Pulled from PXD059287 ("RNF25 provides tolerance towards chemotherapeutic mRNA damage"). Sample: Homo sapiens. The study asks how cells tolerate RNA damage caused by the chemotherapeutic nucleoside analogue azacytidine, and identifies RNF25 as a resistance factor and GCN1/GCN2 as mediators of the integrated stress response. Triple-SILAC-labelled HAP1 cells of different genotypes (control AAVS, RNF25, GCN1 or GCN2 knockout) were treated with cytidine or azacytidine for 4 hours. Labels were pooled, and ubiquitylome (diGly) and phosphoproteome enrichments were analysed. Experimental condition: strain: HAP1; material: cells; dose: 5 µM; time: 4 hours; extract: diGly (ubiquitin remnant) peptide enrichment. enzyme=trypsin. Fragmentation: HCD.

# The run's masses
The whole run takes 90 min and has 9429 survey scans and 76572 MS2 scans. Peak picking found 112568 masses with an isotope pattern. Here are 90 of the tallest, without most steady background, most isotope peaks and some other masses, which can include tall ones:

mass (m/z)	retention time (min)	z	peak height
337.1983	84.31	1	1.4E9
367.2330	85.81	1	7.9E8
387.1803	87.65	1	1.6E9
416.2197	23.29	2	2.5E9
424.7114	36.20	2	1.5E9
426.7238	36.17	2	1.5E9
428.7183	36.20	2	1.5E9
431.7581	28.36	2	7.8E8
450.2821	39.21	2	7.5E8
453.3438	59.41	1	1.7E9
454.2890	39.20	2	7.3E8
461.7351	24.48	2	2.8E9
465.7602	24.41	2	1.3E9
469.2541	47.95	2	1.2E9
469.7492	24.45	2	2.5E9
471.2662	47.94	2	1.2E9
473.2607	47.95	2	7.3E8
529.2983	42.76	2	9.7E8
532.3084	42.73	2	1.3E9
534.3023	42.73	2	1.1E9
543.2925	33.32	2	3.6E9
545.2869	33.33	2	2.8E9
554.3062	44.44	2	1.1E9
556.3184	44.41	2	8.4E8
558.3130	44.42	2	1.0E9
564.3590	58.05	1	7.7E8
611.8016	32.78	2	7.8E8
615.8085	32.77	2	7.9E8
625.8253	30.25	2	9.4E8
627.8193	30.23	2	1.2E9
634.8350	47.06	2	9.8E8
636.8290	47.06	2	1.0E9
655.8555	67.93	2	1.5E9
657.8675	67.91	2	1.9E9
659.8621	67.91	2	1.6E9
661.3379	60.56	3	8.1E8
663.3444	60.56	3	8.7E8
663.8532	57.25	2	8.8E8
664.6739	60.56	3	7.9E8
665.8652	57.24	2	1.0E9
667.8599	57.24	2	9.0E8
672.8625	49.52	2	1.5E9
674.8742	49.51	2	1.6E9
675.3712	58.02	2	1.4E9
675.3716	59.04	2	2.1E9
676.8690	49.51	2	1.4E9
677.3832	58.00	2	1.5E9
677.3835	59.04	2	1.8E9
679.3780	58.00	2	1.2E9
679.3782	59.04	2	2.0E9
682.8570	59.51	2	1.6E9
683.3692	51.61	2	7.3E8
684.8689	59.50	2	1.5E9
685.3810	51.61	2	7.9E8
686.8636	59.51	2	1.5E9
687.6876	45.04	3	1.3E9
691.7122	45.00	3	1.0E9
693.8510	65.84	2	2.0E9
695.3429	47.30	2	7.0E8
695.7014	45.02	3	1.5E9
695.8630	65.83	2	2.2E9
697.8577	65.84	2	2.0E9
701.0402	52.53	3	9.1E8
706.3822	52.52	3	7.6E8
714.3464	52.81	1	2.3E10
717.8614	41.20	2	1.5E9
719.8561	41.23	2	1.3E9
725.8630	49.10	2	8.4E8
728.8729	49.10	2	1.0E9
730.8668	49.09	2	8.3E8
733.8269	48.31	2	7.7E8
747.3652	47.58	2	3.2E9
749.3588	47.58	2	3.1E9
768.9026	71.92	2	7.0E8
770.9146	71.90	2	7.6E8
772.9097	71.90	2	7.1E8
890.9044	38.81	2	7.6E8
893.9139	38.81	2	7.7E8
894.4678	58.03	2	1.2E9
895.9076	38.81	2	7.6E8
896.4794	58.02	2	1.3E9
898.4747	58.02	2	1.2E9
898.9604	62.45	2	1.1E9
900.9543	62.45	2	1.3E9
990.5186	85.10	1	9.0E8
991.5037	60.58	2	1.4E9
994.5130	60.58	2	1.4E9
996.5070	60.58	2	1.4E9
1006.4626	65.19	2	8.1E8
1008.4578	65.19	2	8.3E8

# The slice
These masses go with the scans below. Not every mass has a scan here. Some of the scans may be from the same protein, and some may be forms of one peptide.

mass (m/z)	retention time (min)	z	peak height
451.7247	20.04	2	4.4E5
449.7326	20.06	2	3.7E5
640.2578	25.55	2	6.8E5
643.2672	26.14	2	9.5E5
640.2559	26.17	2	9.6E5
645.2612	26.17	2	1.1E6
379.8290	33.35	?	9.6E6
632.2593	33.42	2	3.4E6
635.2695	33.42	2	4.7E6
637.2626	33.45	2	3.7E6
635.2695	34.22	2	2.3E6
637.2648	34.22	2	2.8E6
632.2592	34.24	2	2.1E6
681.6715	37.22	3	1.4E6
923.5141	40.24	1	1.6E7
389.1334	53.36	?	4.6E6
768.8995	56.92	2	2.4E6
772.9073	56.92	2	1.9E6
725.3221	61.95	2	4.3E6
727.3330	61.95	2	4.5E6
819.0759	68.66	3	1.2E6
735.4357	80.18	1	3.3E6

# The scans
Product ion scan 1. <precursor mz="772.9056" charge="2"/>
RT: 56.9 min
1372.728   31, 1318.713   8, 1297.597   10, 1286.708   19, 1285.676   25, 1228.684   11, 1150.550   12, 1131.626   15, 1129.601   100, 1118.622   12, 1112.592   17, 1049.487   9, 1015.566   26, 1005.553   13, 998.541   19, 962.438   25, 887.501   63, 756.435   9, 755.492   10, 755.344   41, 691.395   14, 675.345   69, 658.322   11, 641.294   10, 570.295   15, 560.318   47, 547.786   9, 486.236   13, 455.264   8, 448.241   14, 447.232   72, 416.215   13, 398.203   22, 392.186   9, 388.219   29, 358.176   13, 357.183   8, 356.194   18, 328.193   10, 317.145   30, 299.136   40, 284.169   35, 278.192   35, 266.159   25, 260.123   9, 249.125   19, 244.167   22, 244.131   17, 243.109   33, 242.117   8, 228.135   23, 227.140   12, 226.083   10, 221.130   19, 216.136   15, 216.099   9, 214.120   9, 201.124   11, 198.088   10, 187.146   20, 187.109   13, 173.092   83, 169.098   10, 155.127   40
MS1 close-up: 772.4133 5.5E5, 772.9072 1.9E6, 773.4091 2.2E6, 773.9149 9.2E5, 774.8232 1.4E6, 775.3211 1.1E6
Fragment annotation: 155.13 -> y1 | 284.17 -> y2 | 447.23 -> y3 | 560.32 -> y4 | 675.35 -> y5 | 887.50 -> y7 | 1015.57 -> y8 | 1129.60 -> y9 | 1228.68 -> y10 | 1285.68 -> y11 | 1372.73 -> y12 | 173.09 -> b2 | 260.12 -> b3 | 317.15 -> b4 | 416.22 -> b5 | 658.32 -> b7 | 266.16 -> y2-H2O | 998.54 -> y8-NH3 | 1112.59 -> y9-NH3 | 242.12 -> b3-H2O | 299.14 -> b4-H2O | 398.20 -> b5-H2O | 641.29 -> b7-NH3 | 388.22 -> a5 | 198.09 -> int ASG-H2O | 214.12 -> int VN | 216.10 -> int ASG | 243.11 -> int NQ | 244.13 -> int SGV | 356.19 -> int NQL | 358.18 -> int SGVN | 392.19 -> int DIY | 455.26 -> int VNQL
Peptide: TASGVNQLVDIYEK(+8.01)
Estimated confidence: 99%
From: Voltage-dependent calcium channel subunit alpha-2/delta-1 (CACNA2D1, P54289)

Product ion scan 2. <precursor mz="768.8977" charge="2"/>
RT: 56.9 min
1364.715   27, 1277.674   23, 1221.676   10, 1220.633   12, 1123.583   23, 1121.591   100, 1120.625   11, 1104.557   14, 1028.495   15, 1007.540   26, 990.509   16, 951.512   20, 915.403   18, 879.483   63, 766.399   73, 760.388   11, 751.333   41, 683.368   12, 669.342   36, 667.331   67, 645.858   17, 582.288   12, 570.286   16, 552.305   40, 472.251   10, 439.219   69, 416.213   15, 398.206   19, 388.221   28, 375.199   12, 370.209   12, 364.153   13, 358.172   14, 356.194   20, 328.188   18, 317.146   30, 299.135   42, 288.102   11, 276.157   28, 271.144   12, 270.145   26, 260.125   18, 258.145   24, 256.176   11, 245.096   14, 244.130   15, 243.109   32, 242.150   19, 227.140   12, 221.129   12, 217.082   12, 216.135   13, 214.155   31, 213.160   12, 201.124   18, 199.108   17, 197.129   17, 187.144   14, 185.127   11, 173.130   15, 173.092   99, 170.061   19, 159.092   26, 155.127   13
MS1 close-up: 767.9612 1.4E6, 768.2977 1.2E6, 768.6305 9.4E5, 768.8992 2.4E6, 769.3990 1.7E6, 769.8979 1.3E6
Relative to scan 1, the neutral mass is about 8.02 Da lighter. Recurring here: that scan's b2, b3, b4 and b5. Moved by the same mass: that scan's y2 to 276.16, y3 to 439.22, y4 to 552.31, y5 to 667.33, y7 to 879.48.
Fragment annotation: 276.16 -> y2 | 439.22 -> y3 | 552.31 -> y4 | 667.33 -> y5 | 766.40 -> y6 | 879.48 -> y7 | 1007.54 -> y8 | 1121.59 -> y9 | 1277.67 -> y11 | 1364.72 -> y12 | 173.09 -> b2 | 260.13 -> b3 | 317.15 -> b4 | 416.21 -> b5 | 258.15 -> y2-H2O | 990.51 -> y8-NH3 | 1104.56 -> y9-NH3 | 299.14 -> b4-H2O | 398.21 -> b5-H2O | 388.22 -> a5 | 760.39 -> parent-NH3(2+) | 213.16 -> int LV | 214.16 -> int QL-CO | 242.15 -> int QL | 243.11 -> int NQ | 244.13 -> int SGV | 328.19 -> int LVD | 356.19 -> int NQL | 358.17 -> int SGVN
Peptide: TASGVNQLVDIYEK
Estimated confidence: 99%
From: Voltage-dependent calcium channel subunit alpha-2/delta-1 (CACNA2D1, P54289)

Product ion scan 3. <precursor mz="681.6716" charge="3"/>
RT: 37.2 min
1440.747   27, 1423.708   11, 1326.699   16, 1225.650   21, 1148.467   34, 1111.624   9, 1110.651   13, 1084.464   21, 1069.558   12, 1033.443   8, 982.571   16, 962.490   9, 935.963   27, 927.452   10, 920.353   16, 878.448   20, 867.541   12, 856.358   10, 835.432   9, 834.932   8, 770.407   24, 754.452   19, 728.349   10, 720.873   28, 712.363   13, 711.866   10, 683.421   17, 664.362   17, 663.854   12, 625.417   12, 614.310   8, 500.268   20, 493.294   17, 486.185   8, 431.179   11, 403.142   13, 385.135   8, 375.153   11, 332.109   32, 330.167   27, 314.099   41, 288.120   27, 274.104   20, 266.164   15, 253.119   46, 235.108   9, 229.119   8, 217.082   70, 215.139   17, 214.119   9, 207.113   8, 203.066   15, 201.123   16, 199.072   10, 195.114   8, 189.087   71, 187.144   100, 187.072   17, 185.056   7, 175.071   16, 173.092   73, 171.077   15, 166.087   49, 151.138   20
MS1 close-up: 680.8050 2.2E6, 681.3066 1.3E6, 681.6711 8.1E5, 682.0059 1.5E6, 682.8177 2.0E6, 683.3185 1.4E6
Fragment annotation: 151.14 -> y1 | 266.16 -> y2 | 493.29 -> y4 | 625.42 -> y5 | 754.45 -> y6 | 867.54 -> y7 | 982.57 -> y8 | 1225.65 -> y10 | 1326.70 -> y11 | 663.85 -> y11(2+) | 1440.75 -> y12 | 720.87 -> y12(2+) | 770.41 -> y13(2+) | 834.93 -> y14(2+) | 878.45 -> y15(2+) | 935.96 -> y16(2+) | 173.09 -> b2 | 288.12 -> b3 | 375.15 -> b4 | 1423.71 -> y12-NH3 | 711.87 -> y12-H2O(2+) | 712.36 -> y12-NH3(2+) | 927.45 -> y16-NH3(2+) | 486.19 -> b5-H2O | 274.10 -> int ADS | 314.10 -> int DSE-H2O | 332.11 -> int DSE | 431.18 -> int DSEV | 835.43 -> y14(2+) isotope
Peptide: TADSEVNTDQDIEK(+4.03)NLDK(+4.03)
Estimated confidence: 99%
From: RING finger protein 214 (RNF214, Q8ND24)

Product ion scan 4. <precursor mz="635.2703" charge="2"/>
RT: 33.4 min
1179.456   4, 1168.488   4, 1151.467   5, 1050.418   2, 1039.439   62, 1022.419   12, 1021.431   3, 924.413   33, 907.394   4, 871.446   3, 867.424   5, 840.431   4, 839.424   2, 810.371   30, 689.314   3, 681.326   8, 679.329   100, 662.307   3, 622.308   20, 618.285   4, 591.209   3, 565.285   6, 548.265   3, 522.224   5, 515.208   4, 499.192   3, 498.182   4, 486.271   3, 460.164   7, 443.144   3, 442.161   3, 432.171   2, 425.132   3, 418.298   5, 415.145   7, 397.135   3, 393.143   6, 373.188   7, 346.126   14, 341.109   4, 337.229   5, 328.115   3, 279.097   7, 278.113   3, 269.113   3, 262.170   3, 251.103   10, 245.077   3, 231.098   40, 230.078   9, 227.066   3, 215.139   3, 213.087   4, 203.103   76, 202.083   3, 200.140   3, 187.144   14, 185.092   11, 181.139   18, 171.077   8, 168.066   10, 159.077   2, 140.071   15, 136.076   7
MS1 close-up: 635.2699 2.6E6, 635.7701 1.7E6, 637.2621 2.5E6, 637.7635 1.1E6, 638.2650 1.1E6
Fragment annotation: 181.14 -> y1 | 337.23 -> y3 | 565.29 -> y4 | 622.31 -> y5 | 679.33 -> y6 | 810.37 -> y7 | 924.41 -> y8 | 1039.44 -> y9 | 1168.49 -> y10 | 231.10 -> b2 | 346.13 -> b3 | 460.16 -> b4 | 591.21 -> b5 | 548.27 -> y4-NH3 | 662.31 -> y6-NH3 | 907.39 -> y8-NH3 | 1021.43 -> y9-H2O | 1022.42 -> y9-NH3 | 1151.47 -> y10-NH3 | 213.09 -> b2-H2O | 328.12 -> b3-H2O | 442.16 -> b4-H2O | 443.14 -> b4-NH3 | 203.10 -> a2 | 432.17 -> a4 | 202.08 -> int DN-CO | 227.07 -> int ED-H2O | 230.08 -> int DN | 245.08 -> int ED
Peptide: TEDNMGGC[+125.0477]GVR[+6.0201]
Estimated confidence: 90%
From: Intracellular hyaluronan-binding protein 4 (HABP4, Q5JVS0)

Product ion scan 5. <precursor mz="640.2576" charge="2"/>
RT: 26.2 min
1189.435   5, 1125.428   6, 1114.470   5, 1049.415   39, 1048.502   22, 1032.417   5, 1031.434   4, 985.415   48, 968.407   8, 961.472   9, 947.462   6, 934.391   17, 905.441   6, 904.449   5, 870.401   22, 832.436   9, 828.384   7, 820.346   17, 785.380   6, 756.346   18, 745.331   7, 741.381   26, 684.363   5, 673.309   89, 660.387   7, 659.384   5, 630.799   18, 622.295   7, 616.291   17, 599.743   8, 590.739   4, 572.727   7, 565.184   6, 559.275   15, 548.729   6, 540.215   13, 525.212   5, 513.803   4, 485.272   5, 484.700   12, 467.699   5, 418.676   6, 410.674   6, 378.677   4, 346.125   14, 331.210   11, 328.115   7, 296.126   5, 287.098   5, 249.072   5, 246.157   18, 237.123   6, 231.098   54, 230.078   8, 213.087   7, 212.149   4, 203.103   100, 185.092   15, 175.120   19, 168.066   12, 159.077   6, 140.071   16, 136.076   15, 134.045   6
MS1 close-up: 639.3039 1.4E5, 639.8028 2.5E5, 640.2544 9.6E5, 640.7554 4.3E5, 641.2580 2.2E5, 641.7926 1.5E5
Relative to scan 4, the neutral mass is about 9.97 Da heavier. The peaks in common include that scan's b2 and b3. Shifted by that mass: scan 4's y7 to 820.35, y8 to 934.39, y9 to 1049.42.
Fragment annotation: 175.12 -> y1 | 331.21 -> y3 | 616.29 -> y5 | 673.31 -> y6 | 820.35 -> y7 | 410.67 -> y7(2+) | 934.39 -> y8 | 467.70 -> y8(2+) | 1049.42 -> y9 | 525.21 -> y9(2+) | 231.10 -> b2 | 346.13 -> b3 | 756.35 -> y7-CH4SO | 378.68 -> y7-CH4SO(2+) | 985.42 -> y9-CH4SO | 213.09 -> b2-H2O | 328.12 -> b3-H2O | 203.10 -> a2 | 230.08 -> int DN
Peptide: TEDNM[+15.9949]GGC[+125.0477]GVR
Estimated confidence: 90%
From: Intracellular hyaluronan-binding protein 4 (HABP4, Q5JVS0)

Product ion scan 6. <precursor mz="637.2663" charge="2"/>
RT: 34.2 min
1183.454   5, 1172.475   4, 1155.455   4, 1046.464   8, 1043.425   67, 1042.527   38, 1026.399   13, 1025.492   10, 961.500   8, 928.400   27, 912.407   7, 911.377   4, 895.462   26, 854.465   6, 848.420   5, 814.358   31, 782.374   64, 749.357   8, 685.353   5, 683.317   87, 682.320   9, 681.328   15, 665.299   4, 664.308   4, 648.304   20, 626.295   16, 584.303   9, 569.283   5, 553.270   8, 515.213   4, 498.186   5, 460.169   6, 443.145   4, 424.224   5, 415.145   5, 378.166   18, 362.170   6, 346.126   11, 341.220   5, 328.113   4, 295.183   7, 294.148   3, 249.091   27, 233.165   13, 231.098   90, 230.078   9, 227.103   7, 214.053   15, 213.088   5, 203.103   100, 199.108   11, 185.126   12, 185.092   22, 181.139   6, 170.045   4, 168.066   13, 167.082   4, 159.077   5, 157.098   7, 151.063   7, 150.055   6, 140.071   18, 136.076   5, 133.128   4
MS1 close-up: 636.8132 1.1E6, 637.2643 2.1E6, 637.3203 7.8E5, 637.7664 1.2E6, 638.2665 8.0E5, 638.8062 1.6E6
Relative to scan 4, the neutral mass is about 3.99 Da heavier. Shared peaks include scan 4's b2, b3 and b4. Moved by the same mass: that scan's y1 to 185.13, y3 to 341.22, y4 to 569.28, y5 to 626.30, y6 to 683.32.
Fragment annotation: 185.13 -> y1 | 341.22 -> y3 | 569.28 -> y4 | 626.30 -> y5 | 683.32 -> y6 | 814.36 -> y7 | 928.40 -> y8 | 1043.43 -> y9 | 1172.48 -> y10 | 231.10 -> b2 | 346.13 -> b3 | 460.17 -> b4 | 911.38 -> y8-NH3 | 1026.40 -> y9-NH3 | 1155.46 -> y10-NH3 | 213.09 -> b2-H2O | 328.11 -> b3-H2O | 443.15 -> b4-NH3 | 203.10 -> a2 | 157.10 -> int GV | 230.08 -> int DN
Peptide: TEDNMGGC[+125.0477]GVR[+10.0083]
Estimated confidence: 90%
From: Intracellular hyaluronan-binding protein 4 (HABP4, Q5JVS0)

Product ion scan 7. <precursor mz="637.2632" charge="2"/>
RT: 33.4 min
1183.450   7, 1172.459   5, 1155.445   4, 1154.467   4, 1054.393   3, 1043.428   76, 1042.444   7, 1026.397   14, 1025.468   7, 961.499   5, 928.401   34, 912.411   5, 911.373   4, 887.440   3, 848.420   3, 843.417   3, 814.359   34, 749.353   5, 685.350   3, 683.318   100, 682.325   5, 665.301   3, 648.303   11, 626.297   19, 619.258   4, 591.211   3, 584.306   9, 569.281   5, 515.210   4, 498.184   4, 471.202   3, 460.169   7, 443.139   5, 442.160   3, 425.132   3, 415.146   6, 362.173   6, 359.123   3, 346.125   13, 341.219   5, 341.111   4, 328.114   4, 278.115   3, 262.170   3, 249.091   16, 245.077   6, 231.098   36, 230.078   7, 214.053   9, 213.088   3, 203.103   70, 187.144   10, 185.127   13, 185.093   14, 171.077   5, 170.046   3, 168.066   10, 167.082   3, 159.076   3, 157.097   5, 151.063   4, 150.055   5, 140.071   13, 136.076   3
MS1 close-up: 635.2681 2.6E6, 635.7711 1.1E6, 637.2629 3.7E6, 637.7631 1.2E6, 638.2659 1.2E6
The same precursor as scan 6. Recurring here: that scan's y1, y3, y4, y5, y6, y7, y8 and y9.
Fragment annotation: 185.13 -> y1 | 341.22 -> y3 | 569.28 -> y4 | 626.30 -> y5 | 683.32 -> y6 | 814.36 -> y7 | 928.40 -> y8 | 1043.43 -> y9 | 231.10 -> b2 | 346.13 -> b3 | 460.17 -> b4 | 591.21 -> b5 | 911.37 -> y8-NH3 | 1026.40 -> y9-NH3 | 1154.47 -> y10-H2O | 1155.45 -> y10-NH3 | 213.09 -> b2-H2O | 328.11 -> b3-H2O | 442.16 -> b4-H2O | 443.14 -> b4-NH3 | 203.10 -> a2 | 157.10 -> int GV | 230.08 -> int DN | 245.08 -> int ED | 341.11 -> int EDN-H2O | 359.12 -> int EDN
Peptide: TEDNMGGC[+125.0477]GVR[+10.0083]
Estimated confidence: 90%
From: Intracellular hyaluronan-binding protein 4 (HABP4, Q5JVS0)

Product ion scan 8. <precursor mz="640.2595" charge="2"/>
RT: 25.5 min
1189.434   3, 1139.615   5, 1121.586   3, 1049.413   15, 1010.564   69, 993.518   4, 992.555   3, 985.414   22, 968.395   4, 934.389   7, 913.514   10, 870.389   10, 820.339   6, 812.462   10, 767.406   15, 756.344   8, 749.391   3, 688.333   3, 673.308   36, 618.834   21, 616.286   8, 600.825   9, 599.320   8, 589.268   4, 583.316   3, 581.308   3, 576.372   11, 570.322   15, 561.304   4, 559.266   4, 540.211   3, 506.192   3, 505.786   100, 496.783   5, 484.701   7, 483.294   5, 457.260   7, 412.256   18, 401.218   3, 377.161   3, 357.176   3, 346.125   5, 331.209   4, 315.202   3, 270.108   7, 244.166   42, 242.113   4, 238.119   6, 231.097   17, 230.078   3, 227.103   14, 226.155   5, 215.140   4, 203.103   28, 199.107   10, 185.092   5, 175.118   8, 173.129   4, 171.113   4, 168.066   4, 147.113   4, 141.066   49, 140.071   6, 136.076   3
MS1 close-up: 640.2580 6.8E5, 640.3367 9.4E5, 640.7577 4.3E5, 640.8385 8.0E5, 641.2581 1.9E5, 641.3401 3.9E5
Same precursor as scan 5. Recurring here: scan 5's b3, y1, y3, y5, y6, y7, y8 and y9.
Fragment annotation: 175.12 -> y1 | 331.21 -> y3 | 559.27 -> y4 | 616.29 -> y5 | 673.31 -> y6 | 820.34 -> y7 | 934.39 -> y8 | 1049.41 -> y9 | 231.10 -> b2 | 346.13 -> b3 | 756.34 -> y7-CH4SO | 870.39 -> y8-CH4SO | 985.41 -> y9-CH4SO | 203.10 -> a2
Peptide: TEDNM[+15.9949]GGC[+125.0477]GVR
Estimated confidence: 90%
From: Intracellular hyaluronan-binding protein 4 (HABP4, Q5JVS0)

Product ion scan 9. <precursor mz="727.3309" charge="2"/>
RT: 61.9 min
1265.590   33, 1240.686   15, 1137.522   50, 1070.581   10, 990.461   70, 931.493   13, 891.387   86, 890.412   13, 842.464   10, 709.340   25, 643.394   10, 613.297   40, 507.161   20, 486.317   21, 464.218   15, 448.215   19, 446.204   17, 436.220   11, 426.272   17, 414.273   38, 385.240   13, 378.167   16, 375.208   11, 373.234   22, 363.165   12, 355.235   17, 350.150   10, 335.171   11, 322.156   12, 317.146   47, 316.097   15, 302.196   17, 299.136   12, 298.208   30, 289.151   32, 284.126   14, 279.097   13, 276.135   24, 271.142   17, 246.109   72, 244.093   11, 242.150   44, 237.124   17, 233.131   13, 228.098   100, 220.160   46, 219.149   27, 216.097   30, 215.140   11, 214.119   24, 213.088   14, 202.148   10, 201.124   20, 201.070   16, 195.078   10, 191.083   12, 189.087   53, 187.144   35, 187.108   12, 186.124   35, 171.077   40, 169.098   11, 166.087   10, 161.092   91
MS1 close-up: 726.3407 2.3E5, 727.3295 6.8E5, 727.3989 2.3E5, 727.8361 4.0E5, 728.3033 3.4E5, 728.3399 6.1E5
Fragment annotation: 166.09 -> y1 | 298.21 -> y2 | 385.24 -> y3 | 613.30 -> y4 | 891.39 -> y6 | 446.20 -> y6(2+) | 990.46 -> y7 | 1137.52 -> y8 | 1265.59 -> y10 | 189.09 -> b2 | 246.11 -> b3 | 317.15 -> b4 | 464.22 -> b5 | 171.08 -> b2-H2O | 228.10 -> b3-H2O | 299.14 -> b4-H2O | 161.09 -> a2 | 289.15 -> a4 | 436.22 -> a5 | 202.15 -> int SK[+4.0251]-H2O | 216.10 -> int SGA | 220.16 -> int SK[+4.0251] | 276.14 -> int GAF | 279.10 -> int YD | 316.10 -> int C[+125.0477]S | 363.17 -> int SGAF | 378.17 -> int VYD | 448.22 -> int C[+125.0477]SK[+4.0251]
Peptide: TSGAFVYDC[+125.0477]SK[+4.0251]F
Estimated confidence: 90%
From: Forkhead box protein C1 (FOXC1, Q12948)

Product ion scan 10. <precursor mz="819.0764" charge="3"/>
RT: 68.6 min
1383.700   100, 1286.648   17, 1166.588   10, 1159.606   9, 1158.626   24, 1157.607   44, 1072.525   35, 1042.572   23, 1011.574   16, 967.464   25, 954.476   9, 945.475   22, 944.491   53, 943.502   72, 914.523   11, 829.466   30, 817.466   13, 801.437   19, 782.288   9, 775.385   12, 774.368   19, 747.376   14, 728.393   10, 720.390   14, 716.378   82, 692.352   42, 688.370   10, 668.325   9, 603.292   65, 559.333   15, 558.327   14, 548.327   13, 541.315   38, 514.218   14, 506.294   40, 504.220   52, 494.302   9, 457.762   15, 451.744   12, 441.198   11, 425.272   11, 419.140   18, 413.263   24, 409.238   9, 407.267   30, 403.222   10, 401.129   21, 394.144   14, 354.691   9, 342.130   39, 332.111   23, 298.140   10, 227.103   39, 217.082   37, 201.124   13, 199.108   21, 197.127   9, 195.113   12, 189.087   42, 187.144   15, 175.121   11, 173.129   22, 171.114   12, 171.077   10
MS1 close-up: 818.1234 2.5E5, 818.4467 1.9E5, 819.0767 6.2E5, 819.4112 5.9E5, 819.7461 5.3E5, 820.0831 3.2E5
Fragment annotation: 175.12 -> y1 | 504.22 -> y3 | 603.29 -> y4 | 716.38 -> y5 | 829.47 -> y6 | 943.50 -> y7 | 1042.57 -> y8 | 1157.61 -> y9 | 1286.65 -> y10 | 1383.70 -> y11 | 692.35 -> y11(2+) | 217.08 -> b2 | 332.11 -> b3 | 419.14 -> b4 | 774.37 -> b6 | 1072.53 -> b9 | 747.38 -> y12-H2O(2+) | 401.13 -> b4-H2O | 514.22 -> b5-H2O | 189.09 -> a2 | 171.11 -> int GL | 173.13 -> int SI-CO | 199.11 -> int PE-CO | 201.12 -> int SI | 227.10 -> int PE | 342.13 -> int PED | 441.20 -> int PEDV | 668.33 -> int PEDVNL
Peptide: SEDSIK[+114.0429]GLQPEDVNLLVTC[+125.0477]R
Estimated confidence: 90%
From: Sodium/myo-inositol cotransporter (SLC5A3, P53794)

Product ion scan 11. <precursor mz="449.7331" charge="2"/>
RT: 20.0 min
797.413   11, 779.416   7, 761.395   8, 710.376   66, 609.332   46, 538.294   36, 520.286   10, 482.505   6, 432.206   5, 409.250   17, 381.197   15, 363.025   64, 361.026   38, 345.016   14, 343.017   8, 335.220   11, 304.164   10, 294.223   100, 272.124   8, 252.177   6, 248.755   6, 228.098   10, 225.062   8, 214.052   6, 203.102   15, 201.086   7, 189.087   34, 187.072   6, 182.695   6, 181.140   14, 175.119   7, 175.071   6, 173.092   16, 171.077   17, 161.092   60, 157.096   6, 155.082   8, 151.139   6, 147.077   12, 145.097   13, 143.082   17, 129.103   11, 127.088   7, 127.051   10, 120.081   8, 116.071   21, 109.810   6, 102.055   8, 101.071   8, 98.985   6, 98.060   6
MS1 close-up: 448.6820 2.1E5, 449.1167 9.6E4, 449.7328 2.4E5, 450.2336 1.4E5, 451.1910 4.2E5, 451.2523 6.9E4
Fragment annotation: 181.14 -> y1 | 294.22 -> y2 | 409.25 -> y3 | 538.29 -> y4 | 609.33 -> y5 | 710.38 -> y6 | 797.41 -> y7 | 189.09 -> b2 | 520.29 -> y4-H2O | 171.08 -> b2-H2O | 272.12 -> b3-H2O | 161.09 -> a2 | 145.10 -> int TA-CO | 155.08 -> int TA-H2O | 173.09 -> int TA | 201.09 -> int AE | 102.06 -> imm. E
Peptide: TSTAEDLR(+6.02)
Estimated confidence: 99%
From: Nesprin-3 (SYNE3, Q6ZMZ3)

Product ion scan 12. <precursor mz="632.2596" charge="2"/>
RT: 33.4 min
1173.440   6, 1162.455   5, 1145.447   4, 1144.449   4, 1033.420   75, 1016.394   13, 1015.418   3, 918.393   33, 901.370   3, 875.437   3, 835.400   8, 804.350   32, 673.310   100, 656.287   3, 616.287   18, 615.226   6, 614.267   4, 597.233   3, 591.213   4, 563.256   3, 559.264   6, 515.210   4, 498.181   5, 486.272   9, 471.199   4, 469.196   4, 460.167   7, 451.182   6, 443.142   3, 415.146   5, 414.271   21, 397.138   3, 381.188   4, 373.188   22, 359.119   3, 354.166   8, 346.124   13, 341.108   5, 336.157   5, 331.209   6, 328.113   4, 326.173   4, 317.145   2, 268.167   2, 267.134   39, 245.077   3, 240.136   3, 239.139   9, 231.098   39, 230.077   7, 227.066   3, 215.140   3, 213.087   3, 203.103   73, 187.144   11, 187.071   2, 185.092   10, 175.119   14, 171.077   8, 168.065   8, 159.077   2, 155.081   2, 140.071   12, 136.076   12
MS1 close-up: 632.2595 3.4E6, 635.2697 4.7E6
Against scan 4, the neutral mass is about 6.02 Da lighter. Recurring here: that scan's b2, b3, b4 and b5. Moved by the same mass: scan 4's y1 to 175.12, y3 to 331.21, y4 to 559.26, y5 to 616.29, y6 to 673.31.
Fragment annotation: 175.12 -> y1 | 331.21 -> y3 | 559.26 -> y4 | 616.29 -> y5 | 673.31 -> y6 | 804.35 -> y7 | 918.39 -> y8 | 1033.42 -> y9 | 1162.46 -> y10 | 231.10 -> b2 | 346.12 -> b3 | 460.17 -> b4 | 591.21 -> b5 | 656.29 -> y6-NH3 | 901.37 -> y8-NH3 | 451.18 -> y8-NH3(2+) | 1015.42 -> y9-H2O | 1016.39 -> y9-NH3 | 1144.45 -> y10-H2O | 213.09 -> b2-H2O | 328.11 -> b3-H2O | 443.14 -> b4-NH3 | 203.10 -> a2 | 227.07 -> int ED-H2O | 230.08 -> int DN | 245.08 -> int ED | 341.11 -> int EDN-H2O | 359.12 -> int EDN | 1145.45 -> y10-H2O isotope
Peptide: TEDNMGGC[+125.0477]GVR
Estimated confidence: 90%
From: Intracellular hyaluronan-binding protein 4 (HABP4, Q5JVS0)

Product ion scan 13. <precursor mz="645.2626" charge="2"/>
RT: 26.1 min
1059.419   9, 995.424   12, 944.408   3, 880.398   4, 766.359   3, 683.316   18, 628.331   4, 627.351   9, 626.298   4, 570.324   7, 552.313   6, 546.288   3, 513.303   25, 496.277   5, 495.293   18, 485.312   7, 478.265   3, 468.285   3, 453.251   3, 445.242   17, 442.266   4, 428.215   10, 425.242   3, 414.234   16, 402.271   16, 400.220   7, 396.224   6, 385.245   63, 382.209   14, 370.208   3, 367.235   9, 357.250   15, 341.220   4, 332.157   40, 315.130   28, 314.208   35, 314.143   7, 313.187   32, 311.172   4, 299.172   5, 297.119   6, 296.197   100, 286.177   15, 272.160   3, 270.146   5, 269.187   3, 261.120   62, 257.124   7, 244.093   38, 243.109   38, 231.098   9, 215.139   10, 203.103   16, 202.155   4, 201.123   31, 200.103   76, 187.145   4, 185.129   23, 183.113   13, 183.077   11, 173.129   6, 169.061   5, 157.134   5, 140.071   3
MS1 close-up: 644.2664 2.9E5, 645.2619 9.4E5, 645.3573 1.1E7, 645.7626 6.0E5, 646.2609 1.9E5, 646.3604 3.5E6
Relative to scan 8, this peptide measures about 10.01 Da heavier. Shared peaks include that scan's b2. Shifted by that mass: scan 8's y1 to 185.13, y3 to 341.22, y5 to 626.30, y6 to 683.32, y8 to 944.41.
Fragment annotation: 185.13 -> y1 | 341.22 -> y3 | 626.30 -> y5 | 683.32 -> y6 | 944.41 -> y8 | 1059.42 -> y9 | 231.10 -> b2 | 766.36 -> y7-CH4SO | 880.40 -> y8-CH4SO | 995.42 -> y9-CH4SO | 203.10 -> a2
Peptide: TEDNM[+15.9949]GGC[+125.0477]GVR[+10.0083]
Estimated confidence: 55%
From: Intracellular hyaluronan-binding protein 4 (HABP4, Q5JVS0), if the peptide is right

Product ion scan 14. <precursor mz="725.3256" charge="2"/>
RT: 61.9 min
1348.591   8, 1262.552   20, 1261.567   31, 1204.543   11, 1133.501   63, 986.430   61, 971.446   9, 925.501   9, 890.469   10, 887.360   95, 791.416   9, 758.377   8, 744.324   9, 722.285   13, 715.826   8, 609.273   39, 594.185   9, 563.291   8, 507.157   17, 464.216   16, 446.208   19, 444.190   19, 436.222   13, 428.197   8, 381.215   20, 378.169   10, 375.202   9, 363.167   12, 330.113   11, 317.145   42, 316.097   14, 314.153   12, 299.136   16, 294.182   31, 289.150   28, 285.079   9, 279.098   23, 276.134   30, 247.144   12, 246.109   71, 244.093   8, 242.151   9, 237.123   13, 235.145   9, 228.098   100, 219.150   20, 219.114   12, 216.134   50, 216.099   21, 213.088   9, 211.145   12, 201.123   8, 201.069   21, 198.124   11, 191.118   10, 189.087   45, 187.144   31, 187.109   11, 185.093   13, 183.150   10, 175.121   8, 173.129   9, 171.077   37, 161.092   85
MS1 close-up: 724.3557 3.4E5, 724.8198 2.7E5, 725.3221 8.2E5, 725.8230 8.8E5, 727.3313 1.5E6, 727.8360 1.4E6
Relative to scan 9, the neutral mass is about 4.01 Da lighter. Shared peaks include that scan's b2, b3, b4 and b5. Moved by the same mass, divided by the ion's charge: scan 9's y4 to 609.27, y6 to 887.36, y6(2+) to 444.19, y7 to 986.43, y8 to 1133.50.
Fragment annotation: 294.18 -> y2 | 381.22 -> y3 | 609.27 -> y4 | 887.36 -> y6 | 444.19 -> y6(2+) | 986.43 -> y7 | 1133.50 -> y8 | 1204.54 -> y9 | 1261.57 -> y10 | 1348.59 -> y11 | 189.09 -> b2 | 246.11 -> b3 | 317.15 -> b4 | 464.22 -> b5 | 563.29 -> b6 | 171.08 -> b2-H2O | 228.10 -> b3-H2O | 299.14 -> b4-H2O | 446.21 -> b5-H2O | 161.09 -> a2 | 289.15 -> a4 | 436.22 -> a5 | 191.12 -> int AF-CO | 198.12 -> int SK-H2O | 216.10 -> int SGA | 216.13 -> int SK | 219.11 -> int AF | 219.15 -> int FV-CO | 247.14 -> int FV | 276.13 -> int GAF | 279.10 -> int YD | 316.10 -> int C[+125.0477]S | 363.17 -> int SGAF | 375.20 -> int GAFV | 378.17 -> int VYD | 507.16 -> int YDC[+125.0477] | 594.19 -> int YDC[+125.0477]S
Peptide: TSGAFVYDC[+125.0477]SKF
Estimated confidence: 90%
From: Forkhead box protein C1 (FOXC1, Q12948)

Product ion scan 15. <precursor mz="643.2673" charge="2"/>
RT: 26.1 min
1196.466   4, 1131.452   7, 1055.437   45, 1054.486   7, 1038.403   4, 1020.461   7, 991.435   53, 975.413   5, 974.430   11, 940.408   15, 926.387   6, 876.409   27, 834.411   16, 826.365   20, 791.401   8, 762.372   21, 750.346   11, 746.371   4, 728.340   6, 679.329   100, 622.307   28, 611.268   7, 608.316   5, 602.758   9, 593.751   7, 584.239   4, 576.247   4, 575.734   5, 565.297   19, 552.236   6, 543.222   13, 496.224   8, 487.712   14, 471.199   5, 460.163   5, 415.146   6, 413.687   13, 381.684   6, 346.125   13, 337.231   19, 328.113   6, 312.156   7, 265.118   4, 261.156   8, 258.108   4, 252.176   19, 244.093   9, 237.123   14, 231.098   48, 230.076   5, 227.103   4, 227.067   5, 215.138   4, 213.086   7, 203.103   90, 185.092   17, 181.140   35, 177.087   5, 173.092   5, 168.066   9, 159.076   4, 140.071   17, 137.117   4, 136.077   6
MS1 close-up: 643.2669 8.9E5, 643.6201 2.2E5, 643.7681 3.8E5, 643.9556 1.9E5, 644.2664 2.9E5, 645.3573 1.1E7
Compared with scan 8, the neutral mass is about 6.02 Da heavier. The peaks in common include scan 8's b2 and b3. Shifted by that mass: scan 8's y1 to 181.14, y3 to 337.23, y5 to 622.31, y6 to 679.33, y7 to 826.37.
Fragment annotation: 181.14 -> y1 | 337.23 -> y3 | 622.31 -> y5 | 679.33 -> y6 | 826.37 -> y7 | 413.69 -> y7(2+) | 940.41 -> y8 | 1055.44 -> y9 | 231.10 -> b2 | 346.13 -> b3 | 762.37 -> y7-CH4SO | 381.68 -> y7-CH4SO(2+) | 876.41 -> y8-CH4SO | 991.44 -> y9-CH4SO | 1038.40 -> y9-NH3 | 213.09 -> b2-H2O | 328.11 -> b3-H2O | 203.10 -> a2 | 611.27 -> parent-CH4SO(2+) | 230.08 -> int DN
Peptide: TEDNM[+15.9949]GGC[+125.0477]GVR[+6.0201]
Estimated confidence: 90%
From: Intracellular hyaluronan-binding protein 4 (HABP4, Q5JVS0)

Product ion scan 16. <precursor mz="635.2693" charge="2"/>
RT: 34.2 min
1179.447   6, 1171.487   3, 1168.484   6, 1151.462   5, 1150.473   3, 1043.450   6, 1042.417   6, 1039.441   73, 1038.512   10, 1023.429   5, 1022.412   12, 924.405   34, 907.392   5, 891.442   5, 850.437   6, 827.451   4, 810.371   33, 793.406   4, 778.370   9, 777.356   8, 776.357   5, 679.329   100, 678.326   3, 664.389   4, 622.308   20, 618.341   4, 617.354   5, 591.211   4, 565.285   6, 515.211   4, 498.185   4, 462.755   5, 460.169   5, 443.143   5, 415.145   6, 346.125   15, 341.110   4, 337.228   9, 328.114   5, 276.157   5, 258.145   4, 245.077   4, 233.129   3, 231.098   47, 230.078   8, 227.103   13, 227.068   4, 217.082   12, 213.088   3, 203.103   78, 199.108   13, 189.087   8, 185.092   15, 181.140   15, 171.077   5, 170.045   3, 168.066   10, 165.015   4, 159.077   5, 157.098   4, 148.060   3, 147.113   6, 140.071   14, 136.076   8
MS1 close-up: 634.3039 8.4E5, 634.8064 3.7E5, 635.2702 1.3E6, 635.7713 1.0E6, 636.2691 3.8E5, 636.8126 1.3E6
Same precursor as scan 4. Shared peaks include that scan's y3, y4, y5, y6, y7, y8, y9 and y10.
Fragment annotation: 181.14 -> y1 | 337.23 -> y3 | 565.29 -> y4 | 622.31 -> y5 | 679.33 -> y6 | 810.37 -> y7 | 924.41 -> y8 | 1039.44 -> y9 | 1168.48 -> y10 | 231.10 -> b2 | 346.13 -> b3 | 460.17 -> b4 | 591.21 -> b5 | 907.39 -> y8-NH3 | 1022.41 -> y9-NH3 | 1150.47 -> y10-H2O | 1151.46 -> y10-NH3 | 213.09 -> b2-H2O | 328.11 -> b3-H2O | 443.14 -> b4-NH3 | 203.10 -> a2 | 157.10 -> int GV | 217.08 -> int ED-CO | 227.07 -> int ED-H2O | 230.08 -> int DN | 245.08 -> int ED
Peptide: TEDNMGGC[+125.0477]GVR[+6.0201]
Estimated confidence: 90%
From: Intracellular hyaluronan-binding protein 4 (HABP4, Q5JVS0)

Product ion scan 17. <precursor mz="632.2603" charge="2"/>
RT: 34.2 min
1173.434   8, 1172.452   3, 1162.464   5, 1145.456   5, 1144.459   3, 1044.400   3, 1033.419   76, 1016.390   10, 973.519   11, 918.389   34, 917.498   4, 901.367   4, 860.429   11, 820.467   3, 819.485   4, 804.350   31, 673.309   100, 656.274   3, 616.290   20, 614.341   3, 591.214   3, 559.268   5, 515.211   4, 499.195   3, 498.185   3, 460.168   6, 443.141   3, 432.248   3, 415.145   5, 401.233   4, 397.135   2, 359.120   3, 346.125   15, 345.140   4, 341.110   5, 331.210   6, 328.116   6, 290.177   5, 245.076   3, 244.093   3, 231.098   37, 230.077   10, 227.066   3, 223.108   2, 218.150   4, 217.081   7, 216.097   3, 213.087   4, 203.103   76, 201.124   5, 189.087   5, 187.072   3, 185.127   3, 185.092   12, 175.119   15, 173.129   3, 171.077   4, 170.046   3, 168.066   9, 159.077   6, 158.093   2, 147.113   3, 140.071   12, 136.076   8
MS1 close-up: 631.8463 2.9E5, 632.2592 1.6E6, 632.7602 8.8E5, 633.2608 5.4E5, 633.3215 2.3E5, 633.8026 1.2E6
Same precursor as scan 12. Shared peaks include scan 12's y3, y4, y5, y6, y7, y8, y9 and y10.
Fragment annotation: 175.12 -> y1 | 331.21 -> y3 | 559.27 -> y4 | 616.29 -> y5 | 673.31 -> y6 | 804.35 -> y7 | 918.39 -> y8 | 1033.42 -> y9 | 1162.46 -> y10 | 231.10 -> b2 | 346.13 -> b3 | 460.17 -> b4 | 591.21 -> b5 | 158.09 -> y1-NH3 | 901.37 -> y8-NH3 | 1016.39 -> y9-NH3 | 1144.46 -> y10-H2O | 213.09 -> b2-H2O | 328.12 -> b3-H2O | 443.14 -> b4-NH3 | 203.10 -> a2 | 217.08 -> int ED-CO | 227.07 -> int ED-H2O | 230.08 -> int DN | 245.08 -> int ED | 341.11 -> int EDN-H2O | 359.12 -> int EDN
Peptide: TEDNMGGC[+125.0477]GVR
Estimated confidence: 90%
From: Intracellular hyaluronan-binding protein 4 (HABP4, Q5JVS0)

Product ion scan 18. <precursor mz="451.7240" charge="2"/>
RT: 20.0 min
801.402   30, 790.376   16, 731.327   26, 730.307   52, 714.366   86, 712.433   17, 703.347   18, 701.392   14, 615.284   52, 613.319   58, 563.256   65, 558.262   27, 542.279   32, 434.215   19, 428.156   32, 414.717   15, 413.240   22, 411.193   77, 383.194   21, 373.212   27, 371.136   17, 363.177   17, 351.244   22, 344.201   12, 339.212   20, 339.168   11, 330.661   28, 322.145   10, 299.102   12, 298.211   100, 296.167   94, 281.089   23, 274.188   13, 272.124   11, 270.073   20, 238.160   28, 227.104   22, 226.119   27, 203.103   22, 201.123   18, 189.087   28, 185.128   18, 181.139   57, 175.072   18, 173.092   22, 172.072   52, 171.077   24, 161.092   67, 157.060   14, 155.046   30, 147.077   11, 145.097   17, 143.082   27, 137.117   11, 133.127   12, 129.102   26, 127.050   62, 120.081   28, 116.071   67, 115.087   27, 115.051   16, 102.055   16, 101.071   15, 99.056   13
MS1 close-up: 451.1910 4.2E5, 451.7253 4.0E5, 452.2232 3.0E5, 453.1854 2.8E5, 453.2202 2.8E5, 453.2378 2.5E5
Against scan 11, the neutral mass is about 3.98 Da heavier. Recurring here: that scan's b2. Shifted by that mass: scan 11's y1 to 185.13, y2 to 298.21, y3 to 413.24, y4 to 542.28, y5 to 613.32.
Fragment annotation: 185.13 -> y1 | 298.21 -> y2 | 413.24 -> y3 | 542.28 -> y4 | 613.32 -> y5 | 714.37 -> y6 | 801.40 -> y7 | 189.09 -> b2 | 171.08 -> b2-H2O | 272.12 -> b3-H2O | 161.09 -> a2 | 102.06 -> imm. E
Peptide: TSTAEDLR(+10.01)
Estimated confidence: 90%
From: Nesprin-3 (SYNE3, Q6ZMZ3)

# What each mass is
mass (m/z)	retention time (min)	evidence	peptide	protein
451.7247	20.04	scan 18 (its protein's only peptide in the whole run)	TSTAEDLR(+10.01)	SYNE3 (rests on one peptide)
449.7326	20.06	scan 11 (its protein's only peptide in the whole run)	TSTAEDLR(+6.02)	SYNE3 (rests on one peptide)
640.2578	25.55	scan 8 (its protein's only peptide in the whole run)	TEDNM[+15.9949]GGC[+125.0477]GVR	HABP4 (rests on one peptide)
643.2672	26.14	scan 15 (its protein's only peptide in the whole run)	TEDNM[+15.9949]GGC[+125.0477]GVR[+6.0201]	HABP4 (rests on one peptide)
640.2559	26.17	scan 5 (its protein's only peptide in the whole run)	TEDNM[+15.9949]GGC[+125.0477]GVR	HABP4 (rests on one peptide)
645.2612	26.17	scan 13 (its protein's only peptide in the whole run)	TEDNM[+15.9949]GGC[+125.0477]GVR[+10.0083] (uncertain)	HABP4, if the peptide is right (rests on one peptide)
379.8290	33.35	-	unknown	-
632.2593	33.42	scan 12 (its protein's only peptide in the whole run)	TEDNMGGC[+125.0477]GVR	HABP4 (rests on one peptide)
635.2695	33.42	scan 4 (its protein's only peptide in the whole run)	TEDNMGGC[+125.0477]GVR[+6.0201]	HABP4 (rests on one peptide)
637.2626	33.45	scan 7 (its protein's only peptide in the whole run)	TEDNMGGC[+125.0477]GVR[+10.0083]	HABP4 (rests on one peptide)
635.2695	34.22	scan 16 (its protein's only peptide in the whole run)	TEDNMGGC[+125.0477]GVR[+6.0201]	HABP4 (rests on one peptide)
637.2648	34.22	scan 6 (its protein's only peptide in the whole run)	TEDNMGGC[+125.0477]GVR[+10.0083]	HABP4 (rests on one peptide)
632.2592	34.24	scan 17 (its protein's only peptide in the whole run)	TEDNMGGC[+125.0477]GVR	HABP4 (rests on one peptide)
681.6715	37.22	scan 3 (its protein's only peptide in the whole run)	TADSEVNTDQDIEK(+4.03)NLDK(+4.03)	RNF214 (rests on one peptide)
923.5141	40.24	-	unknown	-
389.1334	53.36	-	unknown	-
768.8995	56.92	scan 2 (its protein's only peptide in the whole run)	TASGVNQLVDIYEK	CACNA2D1 (rests on one peptide)
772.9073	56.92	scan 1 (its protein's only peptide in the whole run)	TASGVNQLVDIYEK(+8.01)	CACNA2D1 (rests on one peptide)
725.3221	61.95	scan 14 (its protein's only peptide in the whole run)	TSGAFVYDC[+125.0477]SKF	FOXC1 (rests on one peptide)
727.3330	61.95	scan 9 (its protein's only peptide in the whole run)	TSGAFVYDC[+125.0477]SK[+4.0251]F	FOXC1 (rests on one peptide)
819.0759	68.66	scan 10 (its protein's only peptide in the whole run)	SEDSIK[+114.0429]GLQPEDVNLLVTC[+125.0477]R	SLC5A3 (rests on one peptide)
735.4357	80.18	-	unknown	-